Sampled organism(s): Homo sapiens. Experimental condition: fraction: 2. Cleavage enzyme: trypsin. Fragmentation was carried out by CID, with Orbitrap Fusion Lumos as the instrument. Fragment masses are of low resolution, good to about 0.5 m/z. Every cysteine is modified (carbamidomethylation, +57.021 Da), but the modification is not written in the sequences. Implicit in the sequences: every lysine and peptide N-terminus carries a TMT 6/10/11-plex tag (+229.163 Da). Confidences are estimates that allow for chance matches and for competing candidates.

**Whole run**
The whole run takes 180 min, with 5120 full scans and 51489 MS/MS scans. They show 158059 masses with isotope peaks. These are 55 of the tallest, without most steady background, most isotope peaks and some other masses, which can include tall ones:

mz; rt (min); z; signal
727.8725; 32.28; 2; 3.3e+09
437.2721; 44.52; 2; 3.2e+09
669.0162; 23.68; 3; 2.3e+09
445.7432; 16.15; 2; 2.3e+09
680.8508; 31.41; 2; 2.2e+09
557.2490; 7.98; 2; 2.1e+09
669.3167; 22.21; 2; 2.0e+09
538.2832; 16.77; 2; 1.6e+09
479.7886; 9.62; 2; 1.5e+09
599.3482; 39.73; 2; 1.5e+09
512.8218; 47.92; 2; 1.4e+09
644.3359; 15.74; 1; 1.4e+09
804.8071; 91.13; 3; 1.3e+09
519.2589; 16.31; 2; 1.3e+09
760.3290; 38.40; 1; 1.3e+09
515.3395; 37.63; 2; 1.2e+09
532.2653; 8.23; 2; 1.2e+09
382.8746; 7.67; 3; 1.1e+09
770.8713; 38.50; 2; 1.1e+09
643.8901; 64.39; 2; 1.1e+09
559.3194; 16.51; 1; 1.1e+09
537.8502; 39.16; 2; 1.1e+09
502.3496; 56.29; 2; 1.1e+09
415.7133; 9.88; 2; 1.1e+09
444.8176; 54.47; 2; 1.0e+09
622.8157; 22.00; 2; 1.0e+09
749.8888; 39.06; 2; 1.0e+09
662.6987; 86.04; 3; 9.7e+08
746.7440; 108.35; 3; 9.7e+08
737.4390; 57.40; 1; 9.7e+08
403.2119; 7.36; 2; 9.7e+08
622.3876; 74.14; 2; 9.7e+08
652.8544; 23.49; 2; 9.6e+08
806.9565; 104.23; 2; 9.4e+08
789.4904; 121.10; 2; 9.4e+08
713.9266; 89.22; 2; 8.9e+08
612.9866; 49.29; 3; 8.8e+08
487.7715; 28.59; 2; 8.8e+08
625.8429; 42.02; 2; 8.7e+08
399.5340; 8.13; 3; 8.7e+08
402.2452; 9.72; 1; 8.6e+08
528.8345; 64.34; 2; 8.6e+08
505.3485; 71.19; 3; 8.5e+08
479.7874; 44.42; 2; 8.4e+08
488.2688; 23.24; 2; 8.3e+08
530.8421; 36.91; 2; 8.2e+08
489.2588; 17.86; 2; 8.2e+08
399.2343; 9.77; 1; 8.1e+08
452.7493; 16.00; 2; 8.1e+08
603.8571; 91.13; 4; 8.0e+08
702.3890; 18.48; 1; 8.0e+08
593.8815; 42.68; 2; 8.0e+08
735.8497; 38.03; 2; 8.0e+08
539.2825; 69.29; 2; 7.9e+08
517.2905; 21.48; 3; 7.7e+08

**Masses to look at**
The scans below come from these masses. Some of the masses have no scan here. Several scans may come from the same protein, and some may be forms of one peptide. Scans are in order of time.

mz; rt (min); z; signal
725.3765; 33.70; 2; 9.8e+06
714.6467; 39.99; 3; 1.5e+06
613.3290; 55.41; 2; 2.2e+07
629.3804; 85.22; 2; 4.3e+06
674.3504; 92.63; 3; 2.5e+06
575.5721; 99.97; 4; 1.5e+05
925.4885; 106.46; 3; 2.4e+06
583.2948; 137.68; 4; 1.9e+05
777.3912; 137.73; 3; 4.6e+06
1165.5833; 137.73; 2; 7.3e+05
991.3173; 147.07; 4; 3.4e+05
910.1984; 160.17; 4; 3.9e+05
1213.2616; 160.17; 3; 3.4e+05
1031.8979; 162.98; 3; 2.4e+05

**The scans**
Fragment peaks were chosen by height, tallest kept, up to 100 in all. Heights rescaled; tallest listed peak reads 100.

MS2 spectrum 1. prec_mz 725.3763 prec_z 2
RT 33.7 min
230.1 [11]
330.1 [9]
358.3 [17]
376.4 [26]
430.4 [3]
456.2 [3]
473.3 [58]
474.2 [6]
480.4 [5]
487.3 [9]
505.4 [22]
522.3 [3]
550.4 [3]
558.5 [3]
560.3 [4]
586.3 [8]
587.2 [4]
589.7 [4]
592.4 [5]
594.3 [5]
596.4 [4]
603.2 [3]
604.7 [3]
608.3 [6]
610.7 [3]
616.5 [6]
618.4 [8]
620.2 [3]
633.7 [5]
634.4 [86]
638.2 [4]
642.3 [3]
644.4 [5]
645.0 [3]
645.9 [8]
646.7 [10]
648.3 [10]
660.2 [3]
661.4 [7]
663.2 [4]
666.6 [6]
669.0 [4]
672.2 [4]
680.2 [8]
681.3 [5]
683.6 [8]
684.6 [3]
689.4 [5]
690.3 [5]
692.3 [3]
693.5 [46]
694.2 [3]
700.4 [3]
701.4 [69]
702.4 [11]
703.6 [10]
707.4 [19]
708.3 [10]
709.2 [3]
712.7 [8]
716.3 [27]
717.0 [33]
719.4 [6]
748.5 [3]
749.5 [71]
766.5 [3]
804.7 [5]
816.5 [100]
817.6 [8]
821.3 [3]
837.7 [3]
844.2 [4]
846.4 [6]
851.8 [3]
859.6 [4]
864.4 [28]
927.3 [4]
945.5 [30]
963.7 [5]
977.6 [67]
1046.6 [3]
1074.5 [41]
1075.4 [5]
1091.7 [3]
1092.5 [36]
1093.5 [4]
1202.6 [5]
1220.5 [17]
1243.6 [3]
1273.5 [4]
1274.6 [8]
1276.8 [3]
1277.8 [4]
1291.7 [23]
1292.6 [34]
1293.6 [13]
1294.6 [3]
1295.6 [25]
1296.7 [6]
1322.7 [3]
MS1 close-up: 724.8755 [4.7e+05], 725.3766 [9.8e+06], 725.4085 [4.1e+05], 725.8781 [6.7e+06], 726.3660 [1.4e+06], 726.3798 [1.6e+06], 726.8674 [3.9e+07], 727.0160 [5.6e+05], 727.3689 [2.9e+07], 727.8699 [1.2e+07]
Annotation: y1 +K 376.4, y2 +E 505.4, y3 +E 634.4, y4 +D 749.5, y5 +D 864.4, y6 +L 977.6, y7 +D 1092.5, b2 +QD 473.3, b3 +L 586.3, b4 +D 701.4, b5 +D 816.5, b6 +E 945.5, b7 +E 1074.5, y2-H2O 487.3, y3-H2O 616.5, y5-H2O 846.4, b2-NH3 456.2, a3 558.5, a7 1046.6, b1 or y1-H2O 358.3, prec-H2O(2+) 716.3, b2 iso1 474.2, b3 iso1 587.2, b4 iso1 702.4, b5 iso1 817.6, b7 iso1 1075.4, y7 iso1 1093.5
Sequence: QDLDDEEK
Match confidence: 0.99
From: DNA/RNA-binding protein KIN17 (KIN, O60870)

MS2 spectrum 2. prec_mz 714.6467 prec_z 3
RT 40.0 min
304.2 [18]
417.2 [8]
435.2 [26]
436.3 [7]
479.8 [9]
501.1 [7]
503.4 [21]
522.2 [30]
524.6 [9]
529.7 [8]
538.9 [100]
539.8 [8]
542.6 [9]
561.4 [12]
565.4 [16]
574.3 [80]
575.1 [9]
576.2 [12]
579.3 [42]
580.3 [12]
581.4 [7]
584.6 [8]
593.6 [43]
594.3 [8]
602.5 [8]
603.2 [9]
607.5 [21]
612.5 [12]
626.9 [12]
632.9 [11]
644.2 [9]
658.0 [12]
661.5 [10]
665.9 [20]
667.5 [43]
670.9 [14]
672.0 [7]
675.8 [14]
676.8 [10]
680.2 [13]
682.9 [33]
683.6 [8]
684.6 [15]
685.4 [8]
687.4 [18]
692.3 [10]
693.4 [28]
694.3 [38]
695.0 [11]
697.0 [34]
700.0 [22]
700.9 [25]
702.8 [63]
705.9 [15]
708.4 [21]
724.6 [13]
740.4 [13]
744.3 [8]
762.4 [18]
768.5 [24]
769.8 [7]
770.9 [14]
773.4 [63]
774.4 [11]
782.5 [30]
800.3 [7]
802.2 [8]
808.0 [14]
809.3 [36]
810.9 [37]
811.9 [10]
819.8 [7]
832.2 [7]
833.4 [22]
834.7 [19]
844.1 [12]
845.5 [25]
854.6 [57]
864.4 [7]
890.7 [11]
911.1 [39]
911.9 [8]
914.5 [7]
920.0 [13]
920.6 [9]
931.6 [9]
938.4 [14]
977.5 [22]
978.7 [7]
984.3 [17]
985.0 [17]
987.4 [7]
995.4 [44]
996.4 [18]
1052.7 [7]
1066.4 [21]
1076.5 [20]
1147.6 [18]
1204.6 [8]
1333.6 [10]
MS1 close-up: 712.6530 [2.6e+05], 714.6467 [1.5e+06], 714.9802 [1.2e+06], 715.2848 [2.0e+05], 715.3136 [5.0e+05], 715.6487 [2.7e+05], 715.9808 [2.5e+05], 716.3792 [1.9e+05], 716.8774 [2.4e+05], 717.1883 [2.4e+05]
Annotation: y2 +ER 304.2, y3 +M 435.2, y4 +S 522.2, y5 +G 579.3, y6 +E 708.4, y7 +T 809.3, y8 +E 938.4, y9 +G 995.4, y10 +A 1066.4, y12(2+) +DA 626.9, b6 762.4, b7 +A 833.4, b10 +GDA 1076.5, b10(2+) 538.9, b12 +AG 1204.6, b13 +E 1333.6, b13(2+) 667.5, b15(2+) +TE 782.5, b16(2+) +G 810.9, b17(2+) +S 854.6, b18(2+) +M 920.0, b9-H2O 987.4, b11-H2O(2+) 565.4, b15-H2O(2+) 773.4, b17-H2O(2+) 845.5, b18-H2O(2+) 911.1, b4 or b11(2+) 574.3, y3 iso1 436.3, y5 iso1 580.3, y9 iso1 996.4
Sequence: ASGEGMAGDAAGETEGSMER
Match confidence: 0.99
From: Transforming acidic coiled-coil-containing protein 2 (TACC2, O95359)

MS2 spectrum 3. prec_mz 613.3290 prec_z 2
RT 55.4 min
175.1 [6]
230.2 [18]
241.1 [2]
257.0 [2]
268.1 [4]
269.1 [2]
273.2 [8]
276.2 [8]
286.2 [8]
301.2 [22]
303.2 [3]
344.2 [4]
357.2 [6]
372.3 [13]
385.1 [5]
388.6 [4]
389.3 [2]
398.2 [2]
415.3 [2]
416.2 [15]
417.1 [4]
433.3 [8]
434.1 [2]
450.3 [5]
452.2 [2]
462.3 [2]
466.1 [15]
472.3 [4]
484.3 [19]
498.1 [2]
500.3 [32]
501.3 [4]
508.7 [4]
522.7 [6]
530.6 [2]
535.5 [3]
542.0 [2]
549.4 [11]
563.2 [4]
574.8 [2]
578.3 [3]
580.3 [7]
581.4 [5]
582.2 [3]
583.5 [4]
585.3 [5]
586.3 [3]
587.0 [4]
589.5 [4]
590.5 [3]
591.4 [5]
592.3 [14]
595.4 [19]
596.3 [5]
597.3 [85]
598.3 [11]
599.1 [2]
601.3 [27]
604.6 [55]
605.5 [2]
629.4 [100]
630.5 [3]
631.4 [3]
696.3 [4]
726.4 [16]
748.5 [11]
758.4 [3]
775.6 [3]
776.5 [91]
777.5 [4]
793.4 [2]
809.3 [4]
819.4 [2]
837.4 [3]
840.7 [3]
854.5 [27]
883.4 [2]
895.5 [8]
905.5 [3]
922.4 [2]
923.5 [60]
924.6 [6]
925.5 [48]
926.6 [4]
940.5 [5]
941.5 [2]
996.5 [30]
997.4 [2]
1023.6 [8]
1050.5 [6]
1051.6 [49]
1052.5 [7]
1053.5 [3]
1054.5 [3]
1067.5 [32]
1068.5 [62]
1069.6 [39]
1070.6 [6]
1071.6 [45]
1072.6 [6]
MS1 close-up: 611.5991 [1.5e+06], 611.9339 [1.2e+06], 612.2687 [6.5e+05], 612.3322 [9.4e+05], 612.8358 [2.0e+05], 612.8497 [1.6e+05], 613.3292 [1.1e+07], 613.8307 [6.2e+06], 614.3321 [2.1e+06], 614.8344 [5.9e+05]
Annotation: y1 +R 175.1, y2 +Q 303.2, y3 +F 450.3, y4 +F 597.3, y5 +E 726.4, y6 +Q 854.5, y7 +A 925.5, b1 +A 301.2, b2 +A 372.3, b3 +Q 500.3, b4 +E 629.4, b5 +F 776.5, b6 +F 923.5, b7 +Q 1051.6, y2-NH3 286.2, y4-NH3 580.3, y6-NH3 837.4, b5-H2O 758.4, b6-H2O 905.5, a1 273.2, a2 344.2, a3 472.3, a5 748.5, a6 895.5, a7 1023.6, prec-H2O(2+) 604.6, b3 iso1 501.3, y4 iso1 598.3, b4 iso1 630.5, b5 iso1 777.5, b6 iso1 924.6, y7 iso1 926.6, b7 iso1 1052.5
Sequence: AAQEFFQR
Match confidence: 0.99
From: Probable arginine--tRNA ligase, mitochondrial (RARS2, Q5T160)

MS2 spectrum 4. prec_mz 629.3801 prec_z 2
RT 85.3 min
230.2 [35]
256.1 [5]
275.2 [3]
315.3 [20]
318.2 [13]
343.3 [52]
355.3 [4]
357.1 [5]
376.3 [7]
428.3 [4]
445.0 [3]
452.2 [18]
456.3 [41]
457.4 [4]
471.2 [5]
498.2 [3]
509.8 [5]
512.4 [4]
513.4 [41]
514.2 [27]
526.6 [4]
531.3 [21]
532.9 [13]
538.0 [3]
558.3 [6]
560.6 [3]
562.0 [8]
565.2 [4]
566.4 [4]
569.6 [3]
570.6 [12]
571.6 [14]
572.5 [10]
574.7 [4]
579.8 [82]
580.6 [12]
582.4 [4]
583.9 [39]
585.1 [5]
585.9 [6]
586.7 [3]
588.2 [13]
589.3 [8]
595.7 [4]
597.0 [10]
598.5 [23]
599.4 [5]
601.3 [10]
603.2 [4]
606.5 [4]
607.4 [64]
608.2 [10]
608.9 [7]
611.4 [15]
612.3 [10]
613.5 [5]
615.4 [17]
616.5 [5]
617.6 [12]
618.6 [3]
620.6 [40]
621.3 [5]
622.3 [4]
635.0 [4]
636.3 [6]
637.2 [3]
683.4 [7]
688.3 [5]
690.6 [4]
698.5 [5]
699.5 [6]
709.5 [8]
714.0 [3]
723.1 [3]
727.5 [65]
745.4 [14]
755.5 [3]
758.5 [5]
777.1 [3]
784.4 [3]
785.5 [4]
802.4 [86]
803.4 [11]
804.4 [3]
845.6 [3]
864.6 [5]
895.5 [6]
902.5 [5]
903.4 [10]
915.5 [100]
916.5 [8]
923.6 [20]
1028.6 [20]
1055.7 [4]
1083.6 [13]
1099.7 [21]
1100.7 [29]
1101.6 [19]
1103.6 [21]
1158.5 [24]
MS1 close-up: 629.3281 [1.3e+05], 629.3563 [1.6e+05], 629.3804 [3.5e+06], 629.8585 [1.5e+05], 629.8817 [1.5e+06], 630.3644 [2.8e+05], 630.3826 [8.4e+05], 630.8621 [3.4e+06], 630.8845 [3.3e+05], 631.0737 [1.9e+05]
Annotation: y4 531.3, y6 +IT 745.4, y7 +G 802.4, y8 +L 915.5, b1 +L 343.3, b2 +L 456.3, b3 +G 513.4, b5 +IT 727.5, b7 +PV 923.6, b8 +C 1083.6, y2-NH3 318.2, y7-H2O 784.4, y7-NH3 785.5, b5-H2O 709.5, a1 315.3, a2 428.3, a4 598.5, a5 699.5, a8 1055.7, prec-H2O(2+) 620.6, b2 iso1 457.4, y7 iso1 803.4, y8 iso1 916.5
Sequence: LLGITPVCR
Match confidence: 0.98
From: Probable arginine--tRNA ligase, mitochondrial (RARS2, Q5T160)

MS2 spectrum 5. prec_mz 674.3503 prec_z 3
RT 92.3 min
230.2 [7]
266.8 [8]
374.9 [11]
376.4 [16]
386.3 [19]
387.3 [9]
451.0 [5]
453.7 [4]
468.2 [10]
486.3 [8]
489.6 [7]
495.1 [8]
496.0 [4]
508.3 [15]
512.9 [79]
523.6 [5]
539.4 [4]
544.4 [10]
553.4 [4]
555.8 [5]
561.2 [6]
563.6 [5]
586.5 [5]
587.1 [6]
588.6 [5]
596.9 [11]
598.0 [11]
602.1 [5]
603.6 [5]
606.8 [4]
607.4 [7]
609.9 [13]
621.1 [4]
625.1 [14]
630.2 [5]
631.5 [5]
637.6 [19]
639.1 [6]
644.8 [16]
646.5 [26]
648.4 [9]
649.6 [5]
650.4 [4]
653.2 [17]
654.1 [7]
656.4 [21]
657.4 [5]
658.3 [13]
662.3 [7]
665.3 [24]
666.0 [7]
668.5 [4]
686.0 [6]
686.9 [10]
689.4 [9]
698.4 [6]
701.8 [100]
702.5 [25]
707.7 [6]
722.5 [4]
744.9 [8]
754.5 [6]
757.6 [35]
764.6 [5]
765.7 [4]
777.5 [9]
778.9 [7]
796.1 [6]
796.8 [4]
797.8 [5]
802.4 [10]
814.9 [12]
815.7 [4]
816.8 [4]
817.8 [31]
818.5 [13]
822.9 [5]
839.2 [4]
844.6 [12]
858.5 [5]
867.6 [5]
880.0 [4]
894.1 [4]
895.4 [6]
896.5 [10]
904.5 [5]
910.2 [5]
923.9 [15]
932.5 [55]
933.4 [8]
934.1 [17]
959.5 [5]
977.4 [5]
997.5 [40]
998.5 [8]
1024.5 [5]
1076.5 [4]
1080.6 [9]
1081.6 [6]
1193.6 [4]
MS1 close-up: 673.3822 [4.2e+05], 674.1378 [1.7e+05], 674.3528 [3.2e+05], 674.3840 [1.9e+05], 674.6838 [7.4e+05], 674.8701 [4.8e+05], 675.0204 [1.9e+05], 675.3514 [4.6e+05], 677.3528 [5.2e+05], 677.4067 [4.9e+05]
Annotation: y6 1024.5, y6(2+) 512.9, y10(2+) 757.6, y11(2+) +D 814.9, b2 +YD 508.3, b3 +V 607.4, b4 +F 754.5, b6 +QD 997.5, b8(2+) +FE 637.6, b11(2+) +SEK 923.9, y4(2+) or y7-H2O(3+) 374.9, b6 iso1 998.5
Sequence: YDVFQDFESEKR
Match confidence: 0.98
From: Cytoplasmic dynein 2 light intermediate chain 1 (DYNC2LI1, Q8TCX1)

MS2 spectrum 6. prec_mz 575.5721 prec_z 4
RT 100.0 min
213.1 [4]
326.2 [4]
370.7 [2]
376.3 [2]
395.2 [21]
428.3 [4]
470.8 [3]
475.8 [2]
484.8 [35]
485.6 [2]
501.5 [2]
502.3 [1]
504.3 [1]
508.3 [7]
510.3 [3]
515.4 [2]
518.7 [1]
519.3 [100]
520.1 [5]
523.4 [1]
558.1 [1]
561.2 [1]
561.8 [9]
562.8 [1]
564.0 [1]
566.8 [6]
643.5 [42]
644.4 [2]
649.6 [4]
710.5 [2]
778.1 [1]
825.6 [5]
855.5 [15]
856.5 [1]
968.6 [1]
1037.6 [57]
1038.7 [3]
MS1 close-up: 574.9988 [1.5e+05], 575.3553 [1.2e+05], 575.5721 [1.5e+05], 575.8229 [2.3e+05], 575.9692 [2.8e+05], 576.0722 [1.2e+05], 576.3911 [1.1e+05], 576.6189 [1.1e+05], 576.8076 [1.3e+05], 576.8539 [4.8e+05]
Annotation: y10(2+) 649.6, b3 +TAV 501.5, b14-H2O(2+) 825.6
Sequence: TAVWEEGPGGELVIQQK
Match confidence: 0.90
From: GTPase Era, mitochondrial (ERAL1, O75616)

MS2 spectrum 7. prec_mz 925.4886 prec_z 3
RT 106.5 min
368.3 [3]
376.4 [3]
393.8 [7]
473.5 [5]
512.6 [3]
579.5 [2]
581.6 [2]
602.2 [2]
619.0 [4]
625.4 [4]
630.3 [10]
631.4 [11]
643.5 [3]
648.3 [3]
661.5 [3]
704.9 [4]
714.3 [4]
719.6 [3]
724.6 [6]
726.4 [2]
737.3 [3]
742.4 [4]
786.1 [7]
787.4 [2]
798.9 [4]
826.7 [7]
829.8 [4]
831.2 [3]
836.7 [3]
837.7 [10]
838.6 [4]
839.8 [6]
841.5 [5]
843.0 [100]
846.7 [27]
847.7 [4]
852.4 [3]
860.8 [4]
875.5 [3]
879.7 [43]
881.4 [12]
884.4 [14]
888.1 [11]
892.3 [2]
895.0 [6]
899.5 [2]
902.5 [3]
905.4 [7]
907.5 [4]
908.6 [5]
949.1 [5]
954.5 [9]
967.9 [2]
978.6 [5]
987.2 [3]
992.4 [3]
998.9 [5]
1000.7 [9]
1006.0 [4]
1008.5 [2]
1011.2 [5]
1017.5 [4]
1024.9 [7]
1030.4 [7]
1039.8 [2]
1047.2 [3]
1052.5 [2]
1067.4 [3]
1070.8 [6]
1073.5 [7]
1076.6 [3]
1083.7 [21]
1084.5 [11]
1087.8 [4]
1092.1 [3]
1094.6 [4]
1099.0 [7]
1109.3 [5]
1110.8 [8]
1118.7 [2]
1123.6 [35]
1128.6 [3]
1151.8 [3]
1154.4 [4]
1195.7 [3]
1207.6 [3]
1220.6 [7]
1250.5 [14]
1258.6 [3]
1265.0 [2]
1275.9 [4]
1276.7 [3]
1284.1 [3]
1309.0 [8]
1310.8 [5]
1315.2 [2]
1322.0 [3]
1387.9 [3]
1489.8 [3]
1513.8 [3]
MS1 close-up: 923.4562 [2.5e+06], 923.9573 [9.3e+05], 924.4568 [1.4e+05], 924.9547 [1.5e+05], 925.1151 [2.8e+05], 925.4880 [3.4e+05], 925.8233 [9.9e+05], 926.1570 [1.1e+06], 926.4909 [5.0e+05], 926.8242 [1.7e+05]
Annotation: none made
Sequence: not identified

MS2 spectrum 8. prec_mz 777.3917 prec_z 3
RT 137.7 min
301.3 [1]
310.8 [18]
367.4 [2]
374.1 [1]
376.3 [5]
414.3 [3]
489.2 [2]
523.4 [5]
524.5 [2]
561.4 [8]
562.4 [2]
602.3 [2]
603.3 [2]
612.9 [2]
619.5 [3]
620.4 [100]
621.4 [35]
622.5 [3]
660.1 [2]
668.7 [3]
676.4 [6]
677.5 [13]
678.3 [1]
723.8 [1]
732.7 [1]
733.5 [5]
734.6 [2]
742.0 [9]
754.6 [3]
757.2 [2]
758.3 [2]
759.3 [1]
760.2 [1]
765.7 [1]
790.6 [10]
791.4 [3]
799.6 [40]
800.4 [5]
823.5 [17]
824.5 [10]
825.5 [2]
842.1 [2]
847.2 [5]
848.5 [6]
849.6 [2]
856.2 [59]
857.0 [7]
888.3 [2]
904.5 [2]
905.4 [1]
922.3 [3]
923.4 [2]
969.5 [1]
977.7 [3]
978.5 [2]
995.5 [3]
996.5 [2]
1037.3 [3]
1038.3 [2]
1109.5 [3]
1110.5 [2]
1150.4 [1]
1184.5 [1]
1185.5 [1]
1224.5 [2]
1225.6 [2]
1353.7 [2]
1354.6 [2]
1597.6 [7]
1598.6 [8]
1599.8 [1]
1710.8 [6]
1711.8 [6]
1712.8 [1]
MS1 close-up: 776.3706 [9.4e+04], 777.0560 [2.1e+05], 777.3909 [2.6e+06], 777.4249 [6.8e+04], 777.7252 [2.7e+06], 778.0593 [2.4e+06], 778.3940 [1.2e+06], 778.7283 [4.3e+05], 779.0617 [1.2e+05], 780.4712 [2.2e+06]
Annotation: y1 +K 376.3, y2 +F 523.4, y3 +P 620.4, y3(2+) 310.8, y4 +L 733.5, y4(2+) 367.4, y5 +D 848.5, b1 +A 301.3, b2 +L 414.3, b3 +F 561.4, b4 +D 676.4, b5 +F 823.5, y2 iso1 524.5, b3 iso1 562.4, y3 iso1 621.4, y4 iso1 734.6, b5 iso1 824.5, y5 iso1 849.6
Sequence: ALFDFNGNDEEDLPFK isolated at M+1
Match confidence: 0.90
From: Adapter molecule crk (CRK, P46108)

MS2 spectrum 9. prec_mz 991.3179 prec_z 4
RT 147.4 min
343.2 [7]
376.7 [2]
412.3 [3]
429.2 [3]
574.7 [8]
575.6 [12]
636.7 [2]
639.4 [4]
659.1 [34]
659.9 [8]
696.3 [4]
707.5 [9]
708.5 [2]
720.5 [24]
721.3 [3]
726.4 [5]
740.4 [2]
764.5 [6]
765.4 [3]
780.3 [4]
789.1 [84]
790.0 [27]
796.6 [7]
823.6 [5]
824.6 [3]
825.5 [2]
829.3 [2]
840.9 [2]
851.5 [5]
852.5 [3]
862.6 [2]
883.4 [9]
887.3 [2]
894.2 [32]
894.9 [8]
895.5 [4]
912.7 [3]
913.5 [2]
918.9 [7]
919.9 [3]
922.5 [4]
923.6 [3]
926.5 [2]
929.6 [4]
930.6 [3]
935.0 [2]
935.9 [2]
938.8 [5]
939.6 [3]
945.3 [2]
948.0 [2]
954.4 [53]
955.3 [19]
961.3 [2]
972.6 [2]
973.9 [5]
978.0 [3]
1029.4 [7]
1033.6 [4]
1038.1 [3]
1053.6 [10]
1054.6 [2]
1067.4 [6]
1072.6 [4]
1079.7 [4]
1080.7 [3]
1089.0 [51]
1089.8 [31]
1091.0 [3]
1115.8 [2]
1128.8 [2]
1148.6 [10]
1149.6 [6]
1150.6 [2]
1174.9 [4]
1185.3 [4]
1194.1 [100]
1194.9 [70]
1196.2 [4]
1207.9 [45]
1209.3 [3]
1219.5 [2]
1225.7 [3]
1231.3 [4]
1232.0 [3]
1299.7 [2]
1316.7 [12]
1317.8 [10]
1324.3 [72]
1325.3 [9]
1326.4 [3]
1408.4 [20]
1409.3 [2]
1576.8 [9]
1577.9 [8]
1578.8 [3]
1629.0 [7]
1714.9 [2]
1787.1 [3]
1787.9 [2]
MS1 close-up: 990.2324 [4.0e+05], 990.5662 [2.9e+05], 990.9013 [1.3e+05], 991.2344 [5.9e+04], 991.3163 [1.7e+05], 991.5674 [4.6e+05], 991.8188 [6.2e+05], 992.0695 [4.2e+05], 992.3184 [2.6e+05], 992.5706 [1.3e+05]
Annotation: y7 707.5, y8 +G 764.5, y9 +S 851.5, y10 +A 922.5, y12 +PE 1148.6, y12(2+) 574.7, y14 +PA 1316.7, y14(2+) 659.1, y16 +PY 1576.8, y16(2+) 789.1, y18 +PL 1787.1, y18(2+) 894.2, y19(2+) +A 929.6, b4 639.4, b6 +LA 823.6, b16(2+) 954.4, b18(2+) +PT 1053.6, b19(2+) +A 1089.0, b21(2+) +PL 1194.1, y14-NH3 1299.7, y7 iso1 708.5, y8 iso1 765.4, b6 iso1 824.6, y9 iso1 852.5, y12 iso1 1149.6, y14 iso1 1317.8, y16 iso1 1577.9, y18 iso1 1787.9
Sequence: LPQALAPLPPRLPELAPTAPLPYPAPEASGPPAVAPR
Match confidence: 0.99
From: Vacuolar protein sorting-associated protein 37B (VPS37B, Q9H9H4)

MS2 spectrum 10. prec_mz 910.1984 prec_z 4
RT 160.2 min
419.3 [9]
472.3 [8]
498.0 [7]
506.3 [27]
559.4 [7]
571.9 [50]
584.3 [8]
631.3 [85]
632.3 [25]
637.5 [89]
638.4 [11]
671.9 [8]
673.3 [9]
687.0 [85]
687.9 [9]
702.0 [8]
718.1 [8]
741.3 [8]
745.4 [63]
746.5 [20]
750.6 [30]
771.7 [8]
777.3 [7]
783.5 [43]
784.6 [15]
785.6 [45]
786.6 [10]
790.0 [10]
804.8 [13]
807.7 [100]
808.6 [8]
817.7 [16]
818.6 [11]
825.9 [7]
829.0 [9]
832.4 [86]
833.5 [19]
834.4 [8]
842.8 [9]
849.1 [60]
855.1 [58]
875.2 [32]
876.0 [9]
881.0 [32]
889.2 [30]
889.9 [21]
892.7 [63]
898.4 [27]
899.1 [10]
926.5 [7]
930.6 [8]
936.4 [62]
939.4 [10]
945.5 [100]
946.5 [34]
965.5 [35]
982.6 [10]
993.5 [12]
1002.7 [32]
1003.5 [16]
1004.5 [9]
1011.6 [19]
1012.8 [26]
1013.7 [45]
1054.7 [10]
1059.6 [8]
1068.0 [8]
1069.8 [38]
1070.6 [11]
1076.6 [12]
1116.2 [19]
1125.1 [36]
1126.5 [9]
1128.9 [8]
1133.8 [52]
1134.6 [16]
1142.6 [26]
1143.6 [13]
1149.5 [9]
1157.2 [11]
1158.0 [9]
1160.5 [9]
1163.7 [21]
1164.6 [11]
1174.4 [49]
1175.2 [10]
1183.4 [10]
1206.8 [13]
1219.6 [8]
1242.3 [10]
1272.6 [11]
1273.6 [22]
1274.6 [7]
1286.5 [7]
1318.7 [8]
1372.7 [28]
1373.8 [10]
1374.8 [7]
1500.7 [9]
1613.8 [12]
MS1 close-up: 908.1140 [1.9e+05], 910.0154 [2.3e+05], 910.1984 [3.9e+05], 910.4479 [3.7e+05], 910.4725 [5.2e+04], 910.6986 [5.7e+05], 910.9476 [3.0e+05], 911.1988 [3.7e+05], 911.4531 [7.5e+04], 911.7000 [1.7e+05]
Annotation: y3 +LMR 419.3, y5 +PD 631.3, y6 +N 745.4, y7 +S 832.4, y8 +L 945.5, y9 +M 1076.6, y10 +S 1163.7, y15(2+) 875.2, y16(2+) +E 939.4, y18(2+) +IM(+15.99) 1069.8, y19(2+) +Q 1133.8, y20(2+) +V 1183.4, b3 +QLL 584.3, b5 +SN 785.6, b7 +PE 1011.6, b8 +M 1142.6, b10 +MV 1372.7, b11 +Q 1500.7, b12 +I 1613.8, b15(2+) +M(+15.99)EN 1002.7, b18(2+) +PFV 1174.4, y9-NH3 1059.6, y16-H2O(2+) 930.6, b15-H2O(2+) or b7-H2O 993.5, b9 or y11-H2O 1273.6, y5 iso1 632.3, y6 iso1 746.5, b5 iso1 786.6, y7 iso1 833.5, y8 iso1 946.5, b8 iso1 1143.6, y10 iso1 1164.6, b10 iso1 1373.8
Sequence: QLLSNPEMMVQIM(+15.99)ENPFVQSMLSNPDLMR
Match confidence: 0.99
From: Ubiquilin-1 (UBQLN1, Q9UMX0)

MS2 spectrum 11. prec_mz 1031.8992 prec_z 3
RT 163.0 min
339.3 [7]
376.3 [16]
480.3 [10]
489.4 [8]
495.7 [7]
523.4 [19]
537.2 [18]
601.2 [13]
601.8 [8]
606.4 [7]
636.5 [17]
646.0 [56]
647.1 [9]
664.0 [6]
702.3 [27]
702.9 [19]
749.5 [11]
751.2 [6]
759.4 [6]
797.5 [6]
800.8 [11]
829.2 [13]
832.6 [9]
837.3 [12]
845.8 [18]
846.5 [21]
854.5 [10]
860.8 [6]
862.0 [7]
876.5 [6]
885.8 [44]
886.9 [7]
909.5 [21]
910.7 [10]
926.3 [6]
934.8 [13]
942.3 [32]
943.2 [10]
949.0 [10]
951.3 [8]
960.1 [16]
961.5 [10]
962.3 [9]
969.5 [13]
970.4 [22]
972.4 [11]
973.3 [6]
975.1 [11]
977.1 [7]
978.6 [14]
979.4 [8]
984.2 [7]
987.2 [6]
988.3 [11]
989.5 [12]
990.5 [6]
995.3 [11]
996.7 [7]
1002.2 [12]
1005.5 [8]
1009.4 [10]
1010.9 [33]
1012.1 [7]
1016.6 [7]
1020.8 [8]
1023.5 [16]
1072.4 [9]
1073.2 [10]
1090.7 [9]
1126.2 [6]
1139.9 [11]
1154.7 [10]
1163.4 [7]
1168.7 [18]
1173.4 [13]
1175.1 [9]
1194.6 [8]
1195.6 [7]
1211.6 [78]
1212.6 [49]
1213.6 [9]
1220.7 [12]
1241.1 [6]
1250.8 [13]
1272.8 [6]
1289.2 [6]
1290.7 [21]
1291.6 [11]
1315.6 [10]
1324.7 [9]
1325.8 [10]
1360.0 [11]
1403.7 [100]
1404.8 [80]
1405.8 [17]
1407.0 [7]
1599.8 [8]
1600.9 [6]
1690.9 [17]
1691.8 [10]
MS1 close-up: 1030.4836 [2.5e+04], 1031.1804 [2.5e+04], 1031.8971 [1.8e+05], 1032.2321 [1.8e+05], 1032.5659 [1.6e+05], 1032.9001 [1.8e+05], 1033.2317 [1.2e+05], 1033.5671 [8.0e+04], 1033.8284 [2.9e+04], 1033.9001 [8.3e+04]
Annotation: y1 +K 376.3, y2 +M(+15.99) 523.4, y3 +L 636.5, y4 +I 749.5, y5 +C 909.5, y6 +N 1023.5, y7 +M 1154.7, y8 +G 1211.6, y8(2+) 606.4, y9 +I 1324.7, y12(2+) +VGL 797.5, y13 +P 1690.9, b5 876.5, b6 +L 989.5, b7 +T 1090.7, b9 +EA 1290.7, b9(2+) 646.0, b10 +L 1403.7, b11(2+) +P 751.2, b12 +V 1599.8, b13(2+) +G 829.2, b14(2+) +L 885.8, b15(2+) +I 942.3, b19(2+) 1173.4, b22(2+) +ILM(+15.99) 1360.0, y6-H2O 1005.5, y8-NH3 1194.6, b9-H2O 1272.8, b20-H2O(2+) 1220.7, b6 iso1 990.5, y8-NH3 iso1 1195.6, y8 iso1 1212.6, b9 iso1 1291.6, b10 iso1 1404.8, b12 iso1 1600.9, y13 iso1 1691.8
Sequence: IEQEFLTEALPVGLIGMNCILM(+15.99)K
Match confidence: 0.99
From: Ribonucleoside-diphosphate reductase subunit M2 B (RRM2B, Q7LG56)

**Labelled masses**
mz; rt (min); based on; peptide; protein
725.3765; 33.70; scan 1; QDLDDEEK; KIN
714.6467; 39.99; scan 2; ASGEGMAGDAAGETEGSMER; TACC2
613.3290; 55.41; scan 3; AAQEFFQR; RARS2
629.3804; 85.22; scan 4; LLGITPVCR; RARS2
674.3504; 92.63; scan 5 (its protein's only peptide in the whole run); YDVFQDFESEKR; DYNC2LI1 (rests on one peptide)
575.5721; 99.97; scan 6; TAVWEEGPGGELVIQQK; ERAL1
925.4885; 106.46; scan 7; not assigned; -
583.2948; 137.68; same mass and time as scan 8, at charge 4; ALFDFNGNDEEDLPFK isolated at M+1; CRK
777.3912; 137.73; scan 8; ALFDFNGNDEEDLPFK isolated at M+1; CRK
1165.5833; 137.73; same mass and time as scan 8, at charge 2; ALFDFNGNDEEDLPFK isolated at M+1; CRK
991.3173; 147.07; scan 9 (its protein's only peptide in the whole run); LPQALAPLPPRLPELAPTAPLPYPAPEASGPPAVAPR; VPS37B (rests on one peptide)
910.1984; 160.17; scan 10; QLLSNPEMMVQIM(+15.99)ENPFVQSMLSNPDLMR; UBQLN1
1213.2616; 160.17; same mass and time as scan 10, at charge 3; QLLSNPEMMVQIM(+15.99)ENPFVQSMLSNPDLMR; UBQLN1
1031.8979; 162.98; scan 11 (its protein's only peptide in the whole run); IEQEFLTEALPVGLIGMNCILM(+15.99)K; RRM2B (rests on one peptide)

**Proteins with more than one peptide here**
- Scans 3 and 4: 2 peptides of Probable arginine--tRNA ligase, mitochondrial (RARS2, Q5T160). These scans cover residues 222-229 and 569-577 of its 578 residues.